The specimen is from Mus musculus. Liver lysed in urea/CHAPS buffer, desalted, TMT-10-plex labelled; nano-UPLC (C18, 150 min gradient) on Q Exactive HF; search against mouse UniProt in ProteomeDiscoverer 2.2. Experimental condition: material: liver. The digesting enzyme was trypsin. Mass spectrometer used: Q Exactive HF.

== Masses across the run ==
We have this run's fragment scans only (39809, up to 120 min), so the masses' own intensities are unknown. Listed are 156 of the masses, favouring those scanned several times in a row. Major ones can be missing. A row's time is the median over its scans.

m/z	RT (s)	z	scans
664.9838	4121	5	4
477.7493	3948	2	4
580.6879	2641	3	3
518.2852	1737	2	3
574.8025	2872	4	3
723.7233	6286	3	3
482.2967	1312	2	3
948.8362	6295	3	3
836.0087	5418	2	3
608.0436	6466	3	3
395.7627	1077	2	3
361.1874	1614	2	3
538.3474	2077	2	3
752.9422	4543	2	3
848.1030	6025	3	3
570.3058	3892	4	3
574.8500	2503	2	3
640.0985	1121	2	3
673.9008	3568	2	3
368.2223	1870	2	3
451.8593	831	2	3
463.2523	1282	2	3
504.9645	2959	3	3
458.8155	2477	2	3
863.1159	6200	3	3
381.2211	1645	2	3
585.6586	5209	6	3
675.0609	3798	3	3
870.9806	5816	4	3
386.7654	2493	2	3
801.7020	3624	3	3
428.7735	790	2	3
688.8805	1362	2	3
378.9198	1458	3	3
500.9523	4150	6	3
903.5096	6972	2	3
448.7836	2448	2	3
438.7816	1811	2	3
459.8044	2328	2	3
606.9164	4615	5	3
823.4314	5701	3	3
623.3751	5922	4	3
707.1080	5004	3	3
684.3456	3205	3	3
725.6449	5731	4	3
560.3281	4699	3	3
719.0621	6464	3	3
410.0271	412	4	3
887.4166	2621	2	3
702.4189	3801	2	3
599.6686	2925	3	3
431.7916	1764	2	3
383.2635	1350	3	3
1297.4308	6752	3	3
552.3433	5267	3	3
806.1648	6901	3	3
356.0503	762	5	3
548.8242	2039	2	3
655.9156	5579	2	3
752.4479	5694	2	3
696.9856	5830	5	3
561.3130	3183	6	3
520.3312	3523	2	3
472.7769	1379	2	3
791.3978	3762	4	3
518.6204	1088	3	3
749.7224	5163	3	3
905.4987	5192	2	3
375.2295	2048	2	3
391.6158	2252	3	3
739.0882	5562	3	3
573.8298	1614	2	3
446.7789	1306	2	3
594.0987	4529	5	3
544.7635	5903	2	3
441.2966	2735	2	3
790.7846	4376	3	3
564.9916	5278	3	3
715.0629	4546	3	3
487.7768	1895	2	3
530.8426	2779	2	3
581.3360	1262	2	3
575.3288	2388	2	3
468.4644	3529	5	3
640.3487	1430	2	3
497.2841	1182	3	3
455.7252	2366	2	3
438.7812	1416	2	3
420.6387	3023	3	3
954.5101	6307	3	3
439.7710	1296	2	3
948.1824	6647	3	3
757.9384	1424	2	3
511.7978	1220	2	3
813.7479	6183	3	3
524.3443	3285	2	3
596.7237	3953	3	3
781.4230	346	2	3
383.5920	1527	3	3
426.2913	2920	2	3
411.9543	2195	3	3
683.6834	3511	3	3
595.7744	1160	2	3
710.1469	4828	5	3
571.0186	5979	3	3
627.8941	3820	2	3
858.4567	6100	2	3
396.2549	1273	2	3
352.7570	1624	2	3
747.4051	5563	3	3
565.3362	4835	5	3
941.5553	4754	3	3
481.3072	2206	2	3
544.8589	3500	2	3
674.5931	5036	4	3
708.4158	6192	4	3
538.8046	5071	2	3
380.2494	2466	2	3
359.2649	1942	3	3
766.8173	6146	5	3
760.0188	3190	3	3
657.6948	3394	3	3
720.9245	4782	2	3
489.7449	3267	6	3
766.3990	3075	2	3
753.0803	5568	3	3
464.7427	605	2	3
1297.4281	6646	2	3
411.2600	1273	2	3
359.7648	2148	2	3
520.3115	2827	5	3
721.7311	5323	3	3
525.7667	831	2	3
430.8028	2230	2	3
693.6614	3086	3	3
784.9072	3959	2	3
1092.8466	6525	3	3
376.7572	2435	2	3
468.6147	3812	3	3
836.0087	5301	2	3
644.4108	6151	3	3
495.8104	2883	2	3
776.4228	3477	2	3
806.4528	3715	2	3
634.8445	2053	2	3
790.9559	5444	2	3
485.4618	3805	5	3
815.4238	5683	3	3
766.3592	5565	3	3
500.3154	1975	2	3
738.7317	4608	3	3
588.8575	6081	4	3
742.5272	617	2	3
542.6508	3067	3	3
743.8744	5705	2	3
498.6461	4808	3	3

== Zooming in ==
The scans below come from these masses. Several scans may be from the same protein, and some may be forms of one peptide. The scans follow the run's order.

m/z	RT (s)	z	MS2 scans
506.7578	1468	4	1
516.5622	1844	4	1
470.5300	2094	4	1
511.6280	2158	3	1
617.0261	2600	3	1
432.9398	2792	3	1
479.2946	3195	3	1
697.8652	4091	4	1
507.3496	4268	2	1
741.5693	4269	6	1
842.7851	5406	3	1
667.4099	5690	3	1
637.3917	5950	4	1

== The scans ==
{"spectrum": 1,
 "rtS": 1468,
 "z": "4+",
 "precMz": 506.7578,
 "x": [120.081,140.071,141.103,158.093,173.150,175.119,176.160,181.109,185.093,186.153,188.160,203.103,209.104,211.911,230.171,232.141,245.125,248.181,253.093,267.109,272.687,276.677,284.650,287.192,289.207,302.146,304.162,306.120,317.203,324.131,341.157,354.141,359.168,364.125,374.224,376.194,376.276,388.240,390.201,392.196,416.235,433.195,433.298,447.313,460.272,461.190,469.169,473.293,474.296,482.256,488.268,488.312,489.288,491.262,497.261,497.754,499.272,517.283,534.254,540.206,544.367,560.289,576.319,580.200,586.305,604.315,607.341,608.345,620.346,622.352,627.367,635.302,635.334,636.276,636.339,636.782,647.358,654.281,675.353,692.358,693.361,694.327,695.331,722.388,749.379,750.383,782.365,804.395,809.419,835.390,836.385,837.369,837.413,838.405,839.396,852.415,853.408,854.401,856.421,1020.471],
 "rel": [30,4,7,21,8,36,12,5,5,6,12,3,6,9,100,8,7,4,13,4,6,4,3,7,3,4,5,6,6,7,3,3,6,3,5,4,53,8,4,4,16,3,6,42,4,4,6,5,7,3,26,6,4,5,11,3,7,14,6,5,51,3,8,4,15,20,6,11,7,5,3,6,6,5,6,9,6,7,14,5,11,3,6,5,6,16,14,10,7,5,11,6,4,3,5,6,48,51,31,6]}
Candidate: (tmt)-GETSAESEHDAHPAK(tmt)
Confidence in the match: 99%
Ions assigned: whole tag (230.171), y3++ (272.687), b1 (287.192), internal-HDA (324.131), internal-SEH (354.141), y1 (376.276), a2 (388.240), b2 (416.235), y2 (447.313), internal-HDAH (461.190), internal-SEHD (469.169), a3 (489.288), b3-H2O (499.272), b3 (517.283), y3 (544.367), a4 (576.319), b4-H2O (586.305), b4 (604.315), b10++ (636.782), a5 (647.358), b5 (675.353), b6 (804.395), b8 (1020.471)

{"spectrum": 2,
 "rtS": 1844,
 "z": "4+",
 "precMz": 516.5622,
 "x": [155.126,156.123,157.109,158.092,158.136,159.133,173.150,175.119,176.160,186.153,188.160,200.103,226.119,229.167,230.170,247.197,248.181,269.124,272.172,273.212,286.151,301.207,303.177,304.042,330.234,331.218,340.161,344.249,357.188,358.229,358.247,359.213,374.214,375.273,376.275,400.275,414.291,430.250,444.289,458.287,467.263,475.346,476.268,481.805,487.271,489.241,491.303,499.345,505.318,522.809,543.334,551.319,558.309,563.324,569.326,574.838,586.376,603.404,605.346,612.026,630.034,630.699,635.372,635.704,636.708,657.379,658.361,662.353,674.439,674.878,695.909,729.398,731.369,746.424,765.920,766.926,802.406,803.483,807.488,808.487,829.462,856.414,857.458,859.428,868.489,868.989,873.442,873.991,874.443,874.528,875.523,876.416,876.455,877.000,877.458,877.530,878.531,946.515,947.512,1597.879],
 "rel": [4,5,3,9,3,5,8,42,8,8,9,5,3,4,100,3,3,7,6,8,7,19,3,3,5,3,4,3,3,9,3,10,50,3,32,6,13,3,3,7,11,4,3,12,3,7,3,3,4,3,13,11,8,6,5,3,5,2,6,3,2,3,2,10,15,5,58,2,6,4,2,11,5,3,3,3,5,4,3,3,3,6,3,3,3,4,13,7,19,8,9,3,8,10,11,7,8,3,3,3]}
Candidate: (tmt)-QK(tmt)AEADK(tmt)NDK(tmt)
Confidence in the match: 90%
Ions assigned: whole tag (230.170), y3++ (303.177), a1 (330.234), b1 (358.229), b2++ (358.247), y1 (376.275), b4++ (458.287), y4++ (481.805), y2 (491.303), b6++ (551.319), b9+++ (563.324), y6++ (574.838), y3 (605.346), y8++ (674.878)
Apparently also in the isolation window: (tmt)-ALEDAQR, 2+, precursor 516.29. Ions: y1 (175.119), y3 (374.214), b2 (414.291), y4 (489.241), b3 (543.334), b4 (658.361), b5 (729.398), y6 (731.369), b6 (857.458)

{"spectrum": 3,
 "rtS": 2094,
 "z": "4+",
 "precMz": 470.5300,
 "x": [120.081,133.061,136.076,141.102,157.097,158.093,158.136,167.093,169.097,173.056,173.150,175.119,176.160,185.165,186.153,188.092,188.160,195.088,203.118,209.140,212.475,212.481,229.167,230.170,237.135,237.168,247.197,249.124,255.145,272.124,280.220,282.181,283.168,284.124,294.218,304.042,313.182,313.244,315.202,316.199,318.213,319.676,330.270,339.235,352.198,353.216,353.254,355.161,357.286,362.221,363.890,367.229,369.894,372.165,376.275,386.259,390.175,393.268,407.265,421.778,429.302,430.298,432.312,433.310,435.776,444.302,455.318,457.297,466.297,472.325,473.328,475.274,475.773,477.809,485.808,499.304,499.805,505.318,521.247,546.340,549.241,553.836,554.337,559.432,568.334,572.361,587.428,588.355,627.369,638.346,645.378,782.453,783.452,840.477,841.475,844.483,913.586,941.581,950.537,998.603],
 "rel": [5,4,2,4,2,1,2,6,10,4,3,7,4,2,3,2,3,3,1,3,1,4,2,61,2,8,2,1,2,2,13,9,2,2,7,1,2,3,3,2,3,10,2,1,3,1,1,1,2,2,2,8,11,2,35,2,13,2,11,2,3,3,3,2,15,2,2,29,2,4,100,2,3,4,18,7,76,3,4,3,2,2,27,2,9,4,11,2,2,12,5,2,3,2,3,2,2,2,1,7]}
Candidate: (tmt)-K(tmt)PEGAGHVGDPK(tmt)
Confidence in the match: 99%
Ions assigned: internal-VG (157.097), internal-GH-CO (167.093), internal-GD (173.056), internal-GH (195.088), internal-HV-CO (209.140), whole tag (230.170), internal-HV (237.135), y2++ (237.168), internal-VGD (272.124), internal-PEG (284.124), b1++ (294.218), internal-PEGA (355.161), y1 (376.275), b3++ (407.265), b4++ (435.776), y2-H2O (455.318), y2 (473.328), b6++ (499.805), internal-PEGAGH (549.241), a1 (559.432), b7++ (568.334), b1 (587.428), y3 (588.355), y4-H2O (627.369), y4 (645.378), a5 (913.586), b5 (941.581), b6 (998.603)

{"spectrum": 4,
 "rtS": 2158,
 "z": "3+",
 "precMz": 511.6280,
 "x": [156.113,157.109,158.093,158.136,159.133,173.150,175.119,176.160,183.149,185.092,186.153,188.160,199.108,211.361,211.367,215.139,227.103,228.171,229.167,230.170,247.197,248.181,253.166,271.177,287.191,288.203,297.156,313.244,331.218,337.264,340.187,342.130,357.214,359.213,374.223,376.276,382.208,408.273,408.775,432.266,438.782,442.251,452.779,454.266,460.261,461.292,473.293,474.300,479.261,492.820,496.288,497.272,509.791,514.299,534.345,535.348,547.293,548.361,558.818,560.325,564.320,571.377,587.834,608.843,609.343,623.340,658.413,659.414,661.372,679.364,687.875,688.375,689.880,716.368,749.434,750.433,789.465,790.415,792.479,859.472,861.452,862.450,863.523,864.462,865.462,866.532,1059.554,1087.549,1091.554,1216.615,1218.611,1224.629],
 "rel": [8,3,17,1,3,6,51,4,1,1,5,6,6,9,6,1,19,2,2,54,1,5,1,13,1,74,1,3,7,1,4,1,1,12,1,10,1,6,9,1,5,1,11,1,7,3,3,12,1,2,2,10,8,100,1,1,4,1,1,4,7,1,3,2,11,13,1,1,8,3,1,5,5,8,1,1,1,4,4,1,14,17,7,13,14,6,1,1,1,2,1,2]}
Candidate: (tmt)-ETSK(tmt)DPELR
Confidence in the match: 99%
Ions assigned: y1-H2O (157.109), y1-NH3 (158.093), y1 (175.119), internal-PE-CO (199.108), internal-PE (227.103), whole tag (230.170), y2-NH3 (271.177), y2 (288.203), a1 (331.218), internal-PEL (340.187), internal-DPE (342.130), b1 (359.213), a2 (432.266), b2-H2O (442.251), b4++ (452.779), b2 (460.261), internal-K(tmt)D (473.293), y4-H2O (496.288), y4-NH3 (497.272), y4 (514.299), b3 (547.293), b6++ (558.818), internal-SK(tmt)D (560.325), y8++ (587.834), b7++ (623.340), internal-TSK(tmt)D (661.372)

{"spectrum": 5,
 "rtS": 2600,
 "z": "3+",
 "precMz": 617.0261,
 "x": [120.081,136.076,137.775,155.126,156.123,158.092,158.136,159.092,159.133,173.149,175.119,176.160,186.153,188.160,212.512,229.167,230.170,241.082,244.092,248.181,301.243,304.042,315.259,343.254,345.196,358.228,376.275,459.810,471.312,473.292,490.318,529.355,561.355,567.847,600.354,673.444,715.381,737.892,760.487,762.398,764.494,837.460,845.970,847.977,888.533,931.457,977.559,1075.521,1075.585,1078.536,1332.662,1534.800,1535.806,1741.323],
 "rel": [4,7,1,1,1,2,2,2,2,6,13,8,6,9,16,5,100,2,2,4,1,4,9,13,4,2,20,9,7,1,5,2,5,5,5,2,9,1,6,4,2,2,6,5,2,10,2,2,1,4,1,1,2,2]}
Candidate: (tmt)-LQEDTDK(tmt)ANK(tmt)
Confidence in the match: 99%
Ions assigned: whole tag (230.170), a1 (315.259), b1 (343.254), y1 (376.275), y4++ (459.810), b2 (471.312), y2-NH3 (473.292), y2 (490.318), y3 (561.355), y6++ (567.847), b3 (600.354), b4 (715.381), b6 (931.457)

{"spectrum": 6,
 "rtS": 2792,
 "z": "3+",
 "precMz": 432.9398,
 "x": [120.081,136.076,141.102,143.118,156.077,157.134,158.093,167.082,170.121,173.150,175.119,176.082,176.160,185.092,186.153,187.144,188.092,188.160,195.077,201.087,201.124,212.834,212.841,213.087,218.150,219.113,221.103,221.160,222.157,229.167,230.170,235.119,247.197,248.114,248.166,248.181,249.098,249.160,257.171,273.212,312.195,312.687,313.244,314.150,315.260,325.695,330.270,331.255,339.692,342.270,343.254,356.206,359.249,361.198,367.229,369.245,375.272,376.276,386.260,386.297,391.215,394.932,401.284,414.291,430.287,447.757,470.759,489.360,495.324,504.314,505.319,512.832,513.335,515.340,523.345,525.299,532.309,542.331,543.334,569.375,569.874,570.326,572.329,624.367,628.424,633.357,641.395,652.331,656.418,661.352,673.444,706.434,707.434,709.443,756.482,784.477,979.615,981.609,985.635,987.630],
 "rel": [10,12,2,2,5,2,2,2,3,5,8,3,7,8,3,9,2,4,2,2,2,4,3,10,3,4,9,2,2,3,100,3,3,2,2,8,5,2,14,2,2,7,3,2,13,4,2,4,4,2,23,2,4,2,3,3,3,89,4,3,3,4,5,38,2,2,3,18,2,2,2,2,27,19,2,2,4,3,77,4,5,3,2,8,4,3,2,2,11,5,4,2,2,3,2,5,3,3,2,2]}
Candidate: (tmt)-IAELQHK(tmt)
Confidence in the match: 99%
Ions assigned: internal-AE (201.087), whole tag (230.170), y2++ (257.171), y3-NH3++ (312.687), a1 (315.260), b1 (343.254), y1-NH3 (359.249), y1 (376.276), a2 (386.297), b2 (414.291), y2-H2O (495.324), y2 (513.335), a3 (515.340), b3 (543.334), y3-NH3 (624.367), a4 (628.424), y3 (641.395), b4 (656.418), a5 (756.482), b5 (784.477)

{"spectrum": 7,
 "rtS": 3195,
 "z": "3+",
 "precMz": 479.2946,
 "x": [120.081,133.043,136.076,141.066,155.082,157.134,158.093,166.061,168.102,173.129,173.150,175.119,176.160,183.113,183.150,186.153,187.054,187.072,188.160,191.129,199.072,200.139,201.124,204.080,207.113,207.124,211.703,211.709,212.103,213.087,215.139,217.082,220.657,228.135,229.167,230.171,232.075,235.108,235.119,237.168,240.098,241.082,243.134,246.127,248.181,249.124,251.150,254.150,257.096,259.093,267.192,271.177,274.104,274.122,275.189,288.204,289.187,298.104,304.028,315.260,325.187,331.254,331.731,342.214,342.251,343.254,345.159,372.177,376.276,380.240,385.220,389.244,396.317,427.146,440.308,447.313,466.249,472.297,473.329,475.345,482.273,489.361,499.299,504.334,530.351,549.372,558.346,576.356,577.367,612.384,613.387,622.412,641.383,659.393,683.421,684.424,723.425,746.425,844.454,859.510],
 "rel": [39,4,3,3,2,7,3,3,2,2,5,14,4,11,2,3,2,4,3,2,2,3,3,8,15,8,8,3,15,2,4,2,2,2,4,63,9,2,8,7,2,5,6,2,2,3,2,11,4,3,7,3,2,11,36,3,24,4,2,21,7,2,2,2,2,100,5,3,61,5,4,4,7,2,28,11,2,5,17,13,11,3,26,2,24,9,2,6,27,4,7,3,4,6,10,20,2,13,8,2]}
Candidate: (tmt)-IPHLSEGPK(tmt)
Confidence in the match: 99%
Ions assigned: whole tag (230.171), y2++ (237.168), internal-SEG (274.104), b3++ (289.187), a1 (315.260), b1 (343.254), y1 (376.276), b5-H2O++ (380.240), b5++ (389.244), b2 (440.308), y2 (473.329), b7++ (482.273), y3 (530.351), a3 (549.372), b3 (577.367), y4-H2O (641.383), y4 (659.393), y5 (746.425), y6 (859.510)

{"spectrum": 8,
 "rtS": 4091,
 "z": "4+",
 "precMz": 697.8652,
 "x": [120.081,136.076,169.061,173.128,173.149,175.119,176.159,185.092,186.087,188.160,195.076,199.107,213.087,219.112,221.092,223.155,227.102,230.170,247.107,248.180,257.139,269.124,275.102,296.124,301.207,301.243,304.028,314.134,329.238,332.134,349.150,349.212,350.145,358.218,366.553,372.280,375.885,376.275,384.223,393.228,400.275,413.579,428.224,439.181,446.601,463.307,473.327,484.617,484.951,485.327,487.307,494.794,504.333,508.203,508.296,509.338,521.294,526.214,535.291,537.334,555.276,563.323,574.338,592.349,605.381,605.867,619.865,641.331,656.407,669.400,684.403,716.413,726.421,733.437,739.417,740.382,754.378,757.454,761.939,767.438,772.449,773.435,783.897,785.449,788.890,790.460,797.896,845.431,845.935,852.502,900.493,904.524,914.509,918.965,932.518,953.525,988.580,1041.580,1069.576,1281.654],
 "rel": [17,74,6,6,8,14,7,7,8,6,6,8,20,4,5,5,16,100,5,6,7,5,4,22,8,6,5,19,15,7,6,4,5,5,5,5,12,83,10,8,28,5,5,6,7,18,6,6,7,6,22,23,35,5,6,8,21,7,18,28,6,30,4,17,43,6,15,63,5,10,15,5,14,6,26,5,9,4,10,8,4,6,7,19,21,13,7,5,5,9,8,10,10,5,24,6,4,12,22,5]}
Candidate: (tmt)-VAHFTFHPDPESLQYGQTQK(tmt)
Confidence in the match: 99%
Ions assigned: imm(F) (120.081), imm(Y) (136.076), internal-PD-CO (185.092), internal-GQ (186.087), internal-PE-CO (199.107), internal-PD (213.087), internal-YG (221.092), internal-PE (227.102), whole tag (230.170), internal-PES-H2O (296.124), a1 (301.243), internal-PES (314.134), b1 (329.238), internal-QYG (349.150), internal-HPD (350.145), y4-H2O++ (358.218), a2 (372.280), y1 (376.275), b5-H2O++ (384.223), b5++ (393.228), b2 (400.275), internal-PDPE (439.181), y2-NH3 (487.307), y2 (504.333), a3 (509.338), internal-PDPES (526.214), b7++ (535.291), b3 (537.334), internal-PESLQ (555.276), y3 (605.381), b9++ (641.331), a4 (656.407), b4 (684.403), y4-NH3 (716.413), y4 (733.437), b11++ (754.378), a5 (757.454), b5-H2O (767.438), y5-H2O (772.449), y5-NH3 (773.435), b5 (785.449), b12-H2O++ (788.890), y5 (790.460), b12++ (797.896), b13-H2O++ (845.431), b13-H2O++ 13C (845.935), a6 (904.524), b6-H2O (914.509), b6 (932.518), y6 (953.525), a7 (1041.580), b7 (1069.576), b9 (1281.654)
Apparently also in the isolation window: (tmt)-TANK(tmt)DHLVNAYNHLFESK(tmt), 4+, precursor 697.89. Ions: y2 (463.307), y3 (592.349), y4 (739.417), y5 (852.502), b5 (988.580)

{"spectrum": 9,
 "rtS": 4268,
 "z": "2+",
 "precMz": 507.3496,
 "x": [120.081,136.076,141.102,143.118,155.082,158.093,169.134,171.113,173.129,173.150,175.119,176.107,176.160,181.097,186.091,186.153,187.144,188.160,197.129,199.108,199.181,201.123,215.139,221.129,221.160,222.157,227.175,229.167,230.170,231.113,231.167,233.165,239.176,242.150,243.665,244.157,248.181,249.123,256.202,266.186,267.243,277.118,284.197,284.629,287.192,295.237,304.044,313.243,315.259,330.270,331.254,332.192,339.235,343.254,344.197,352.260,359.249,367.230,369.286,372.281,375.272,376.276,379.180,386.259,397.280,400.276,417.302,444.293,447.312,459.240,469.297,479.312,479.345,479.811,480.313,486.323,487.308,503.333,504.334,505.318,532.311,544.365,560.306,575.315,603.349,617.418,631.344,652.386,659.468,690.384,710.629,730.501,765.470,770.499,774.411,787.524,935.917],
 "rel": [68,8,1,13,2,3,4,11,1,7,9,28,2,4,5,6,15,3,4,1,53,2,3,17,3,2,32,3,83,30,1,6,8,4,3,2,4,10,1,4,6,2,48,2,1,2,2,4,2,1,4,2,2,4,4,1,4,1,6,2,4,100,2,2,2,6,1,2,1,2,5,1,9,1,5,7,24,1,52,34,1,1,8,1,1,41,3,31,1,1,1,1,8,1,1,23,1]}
Candidate: LLGLLQK(tmt)
Confidence in the match: 95%
Ions assigned: internal-LG-CO (143.118), internal-LG (171.113), a2 (199.181), b2 (227.175), whole tag (230.170), internal-LQ (242.150), a3 (256.202), b3-H2O (266.186), b3 (284.197), y1-NH3 (359.249), a4 (369.286), y1 (376.276), b4 (397.280), y2-H2O (486.323), y2-NH3 (487.308), y2 (504.334), y3 (617.418), y4 (730.501), y5-NH3 (770.499), y5 (787.524)

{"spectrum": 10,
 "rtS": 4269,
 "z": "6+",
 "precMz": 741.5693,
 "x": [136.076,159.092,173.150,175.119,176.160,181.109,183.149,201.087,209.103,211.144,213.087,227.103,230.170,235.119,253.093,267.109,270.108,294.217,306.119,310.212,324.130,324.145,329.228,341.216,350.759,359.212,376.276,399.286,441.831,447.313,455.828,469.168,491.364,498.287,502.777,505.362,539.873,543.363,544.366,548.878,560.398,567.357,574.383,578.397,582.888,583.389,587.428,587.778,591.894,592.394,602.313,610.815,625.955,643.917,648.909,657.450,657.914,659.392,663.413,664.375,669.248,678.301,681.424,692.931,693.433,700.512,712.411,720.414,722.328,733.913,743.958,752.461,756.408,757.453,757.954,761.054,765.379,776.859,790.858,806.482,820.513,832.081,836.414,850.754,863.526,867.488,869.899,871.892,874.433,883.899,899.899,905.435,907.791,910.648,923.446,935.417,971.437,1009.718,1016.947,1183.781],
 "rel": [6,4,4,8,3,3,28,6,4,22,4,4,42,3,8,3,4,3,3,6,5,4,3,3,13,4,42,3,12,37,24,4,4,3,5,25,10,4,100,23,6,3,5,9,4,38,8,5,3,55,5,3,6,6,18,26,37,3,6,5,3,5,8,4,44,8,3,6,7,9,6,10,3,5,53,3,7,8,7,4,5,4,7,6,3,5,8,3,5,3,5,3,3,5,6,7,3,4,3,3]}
Against scan 1, this peptide measures about 2420.37 Da heavier. Recurring here: that scan's y1, y2 and y3.
Candidate: (tmt)-K(tmt)IPIVSSMAEPLVAGPDEK(tmt)GETSAESEHDAHPAK(tmt)
Confidence in the match: 99%
Ions assigned: internal-AH-CO (181.109), internal-IP-CO (183.149), internal-AE (201.087), internal-AH (209.103), internal-IP (211.144), internal-PD (213.087), internal-EP (227.103), whole tag (230.170), internal-HP (235.119), internal-HD (253.093), internal-EH (267.109), internal-GPD (270.108), b1++ (294.217), internal-PIV (310.212), internal-HDA (324.130), y4++ (341.216), b2++ (350.759), y1 (376.276), b3++ (399.286), y2 (447.313), b4++ (455.828), internal-SEHD (469.168), y7++ (502.777), b5++ (505.362), b6-H2O++ (539.873), y3 (544.366), b6++ (548.878), b7-H2O++ (583.389), b1 (587.428), b7++ (592.394), y9++ (610.815), b8-H2O++ (648.909), b8++ (657.914), y4-H2O (663.413), y4 (681.424), b9++ (693.433), b2 (700.512), y5 (752.461), internal-PDEK(tmt)G (756.408), b10++ (757.954), y17+++ (761.054), b11++ (806.482), y20+++ (850.754), y6 (867.488), y21+++ (874.433), b4 (910.648), b5 (1009.718), b7 (1183.781)
Apparently also in the isolation window: (tmt)-EWGYASHNGPDHWHELYPIAK(tmt), 4+, precursor 742.13. Ions: y3 (560.398), b3 (602.313), y4 (657.450), b4 (765.379), y5 (820.513), b5 (836.414), b6 (923.446)

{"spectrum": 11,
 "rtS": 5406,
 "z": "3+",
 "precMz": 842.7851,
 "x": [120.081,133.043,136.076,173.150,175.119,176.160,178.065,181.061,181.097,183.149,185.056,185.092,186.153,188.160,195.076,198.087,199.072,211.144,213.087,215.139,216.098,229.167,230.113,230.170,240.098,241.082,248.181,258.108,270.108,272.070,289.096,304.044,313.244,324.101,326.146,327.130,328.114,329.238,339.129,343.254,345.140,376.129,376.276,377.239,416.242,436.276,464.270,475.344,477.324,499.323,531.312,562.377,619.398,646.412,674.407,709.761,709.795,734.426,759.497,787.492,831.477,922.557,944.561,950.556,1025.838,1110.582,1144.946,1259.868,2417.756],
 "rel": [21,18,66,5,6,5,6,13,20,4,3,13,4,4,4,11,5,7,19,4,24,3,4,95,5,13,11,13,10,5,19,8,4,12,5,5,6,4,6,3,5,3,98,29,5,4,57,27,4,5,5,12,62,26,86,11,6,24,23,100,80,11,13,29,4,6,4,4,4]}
Candidate: (tmt)-FSPLLYC(cam)QSQELPN(deam)GSVK(tmt)
Confidence in the match: 99%
Ions assigned: imm(F) (120.081), imm(C(cam)) (133.043), imm(Y) (136.076), internal-PL-CO (183.149), internal-SP (185.092), internal-QS-H2O (198.087), internal-PL (211.144), internal-PN(deam) (213.087), internal-QS (216.098), internal-QE-CO (230.113), whole tag (230.170), internal-QE-H2O (240.098), internal-QE (258.108), internal-PN(deam)G (270.108), internal-C(cam)Q (289.096), internal-YC(cam) (324.101), internal-SQE-H2O (327.130), internal-SQE (345.140), internal-C(cam)QS (376.129), y1 (376.276), b1 (377.239), y6++ (416.242), a2 (436.276), b2 (464.270), y2 (475.344), y3 (562.377), y4 (619.398), a4 (646.412), b4 (674.407), y5 (734.426), a5 (759.497), b5 (787.492), y6 (831.477), a6 (922.557), y7 (944.561), b6 (950.556), b7 (1110.582)

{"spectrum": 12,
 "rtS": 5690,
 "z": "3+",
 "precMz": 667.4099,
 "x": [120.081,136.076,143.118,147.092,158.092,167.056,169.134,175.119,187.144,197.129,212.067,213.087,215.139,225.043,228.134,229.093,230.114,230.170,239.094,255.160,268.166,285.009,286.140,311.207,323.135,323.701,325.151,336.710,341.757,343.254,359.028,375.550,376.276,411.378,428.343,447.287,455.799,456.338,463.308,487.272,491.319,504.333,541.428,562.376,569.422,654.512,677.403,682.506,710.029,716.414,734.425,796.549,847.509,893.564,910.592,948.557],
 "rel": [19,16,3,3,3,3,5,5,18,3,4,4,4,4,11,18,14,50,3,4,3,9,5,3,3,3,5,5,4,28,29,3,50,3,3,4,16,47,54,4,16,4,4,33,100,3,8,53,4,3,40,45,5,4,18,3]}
Candidate: (tmt)-LLLINNAATLGDVSK(tmt)
Confidence in the match: 99%
Ions assigned: internal-TL-CO (187.144), internal-TL-H2O (197.129), internal-TL (215.139), internal-IN (228.134), internal-NN (229.093), whole tag (230.170), internal-LGD (286.140), b1 (343.254), y1 (376.276), a2 (428.343), b2 (456.338), y2 (463.308), a3 (541.428), y3 (562.376), b3 (569.422), a4 (654.512), y4 (677.403), b4 (682.506), y5 (734.425), b5 (796.549), y6 (847.509), b6-NH3 (893.564), b6 (910.592), y7 (948.557)

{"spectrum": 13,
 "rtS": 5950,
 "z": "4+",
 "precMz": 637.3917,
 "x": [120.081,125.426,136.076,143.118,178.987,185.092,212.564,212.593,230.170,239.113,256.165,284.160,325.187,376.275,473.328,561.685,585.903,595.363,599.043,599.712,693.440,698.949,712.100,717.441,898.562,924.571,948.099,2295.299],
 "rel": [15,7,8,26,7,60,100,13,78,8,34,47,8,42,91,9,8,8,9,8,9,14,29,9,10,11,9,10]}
Candidate: (ac)-AAVLQQVLERPELNK(tmt)LPK(tmt)
Confidence in the match: 90%
Ions assigned: b2 (185.092), whole tag (230.170), a3 (256.165), b3 (284.160), y1 (376.275), y2 (473.328), y6++ (585.903), y11+++ (599.043), y8++ (698.949), y14+++ (717.441), internal-PELNK(tmt)L (924.571)

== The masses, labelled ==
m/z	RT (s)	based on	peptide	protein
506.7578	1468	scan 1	(tmt)-GETSAESEHDAHPAK(tmt)	Pdzk1
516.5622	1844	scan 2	(tmt)-QK(tmt)AEADK(tmt)NDK(tmt)	Hsp90ab1 (or a close relative)
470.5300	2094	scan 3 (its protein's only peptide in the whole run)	(tmt)-K(tmt)PEGAGHVGDPK(tmt)	RIKEN cDNA 2200002D01 gene (Q9D809) (rests on one peptide)
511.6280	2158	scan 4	(tmt)-ETSK(tmt)DPELR	Spr
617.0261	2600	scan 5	(tmt)-LQEDTDK(tmt)ANK(tmt)	Tpr
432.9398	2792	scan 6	(tmt)-IAELQHK(tmt)	Tpr
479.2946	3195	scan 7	(tmt)-IPHLSEGPK(tmt)	Acbd5
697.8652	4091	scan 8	(tmt)-VAHFTFHPDPESLQYGQTQK(tmt)	Bckdhb
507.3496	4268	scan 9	LLGLLQK(tmt)	Spr
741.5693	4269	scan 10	(tmt)-K(tmt)IPIVSSMAEPLVAGPDEK(tmt)GETSAESEHDAHPAK(tmt)	Pdzk1
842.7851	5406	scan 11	(tmt)-FSPLLYC(cam)QSQELPN(deam)GSVK(tmt)	Pdzk1
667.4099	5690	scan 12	(tmt)-LLLINNAATLGDVSK(tmt)	Spr
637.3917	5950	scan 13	(ac)-AAVLQQVLERPELNK(tmt)LPK(tmt)	Tpr

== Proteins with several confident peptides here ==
- Scans 1, 10 and 11: 3 peptides of Na(+)/H(+) exchange regulatory cofactor NHE-RF3 (Pdzk1, Q9JIL4). These scans cover residues 333-350 and 467-500 of its 519 residues.
- Scans 4, 9 and 12: 3 peptides of Sepiapterin reductase (Spr, Q64105). These scans cover residues 96-110, 212-220 and 242-248 of its 261 residues.
- Scans 5, 6 and 13: 3 peptides of Nucleoprotein TPR (Tpr, F6ZDS4). These scans cover residues 76-93, 542-551 and 650-656 of its 2431 residues.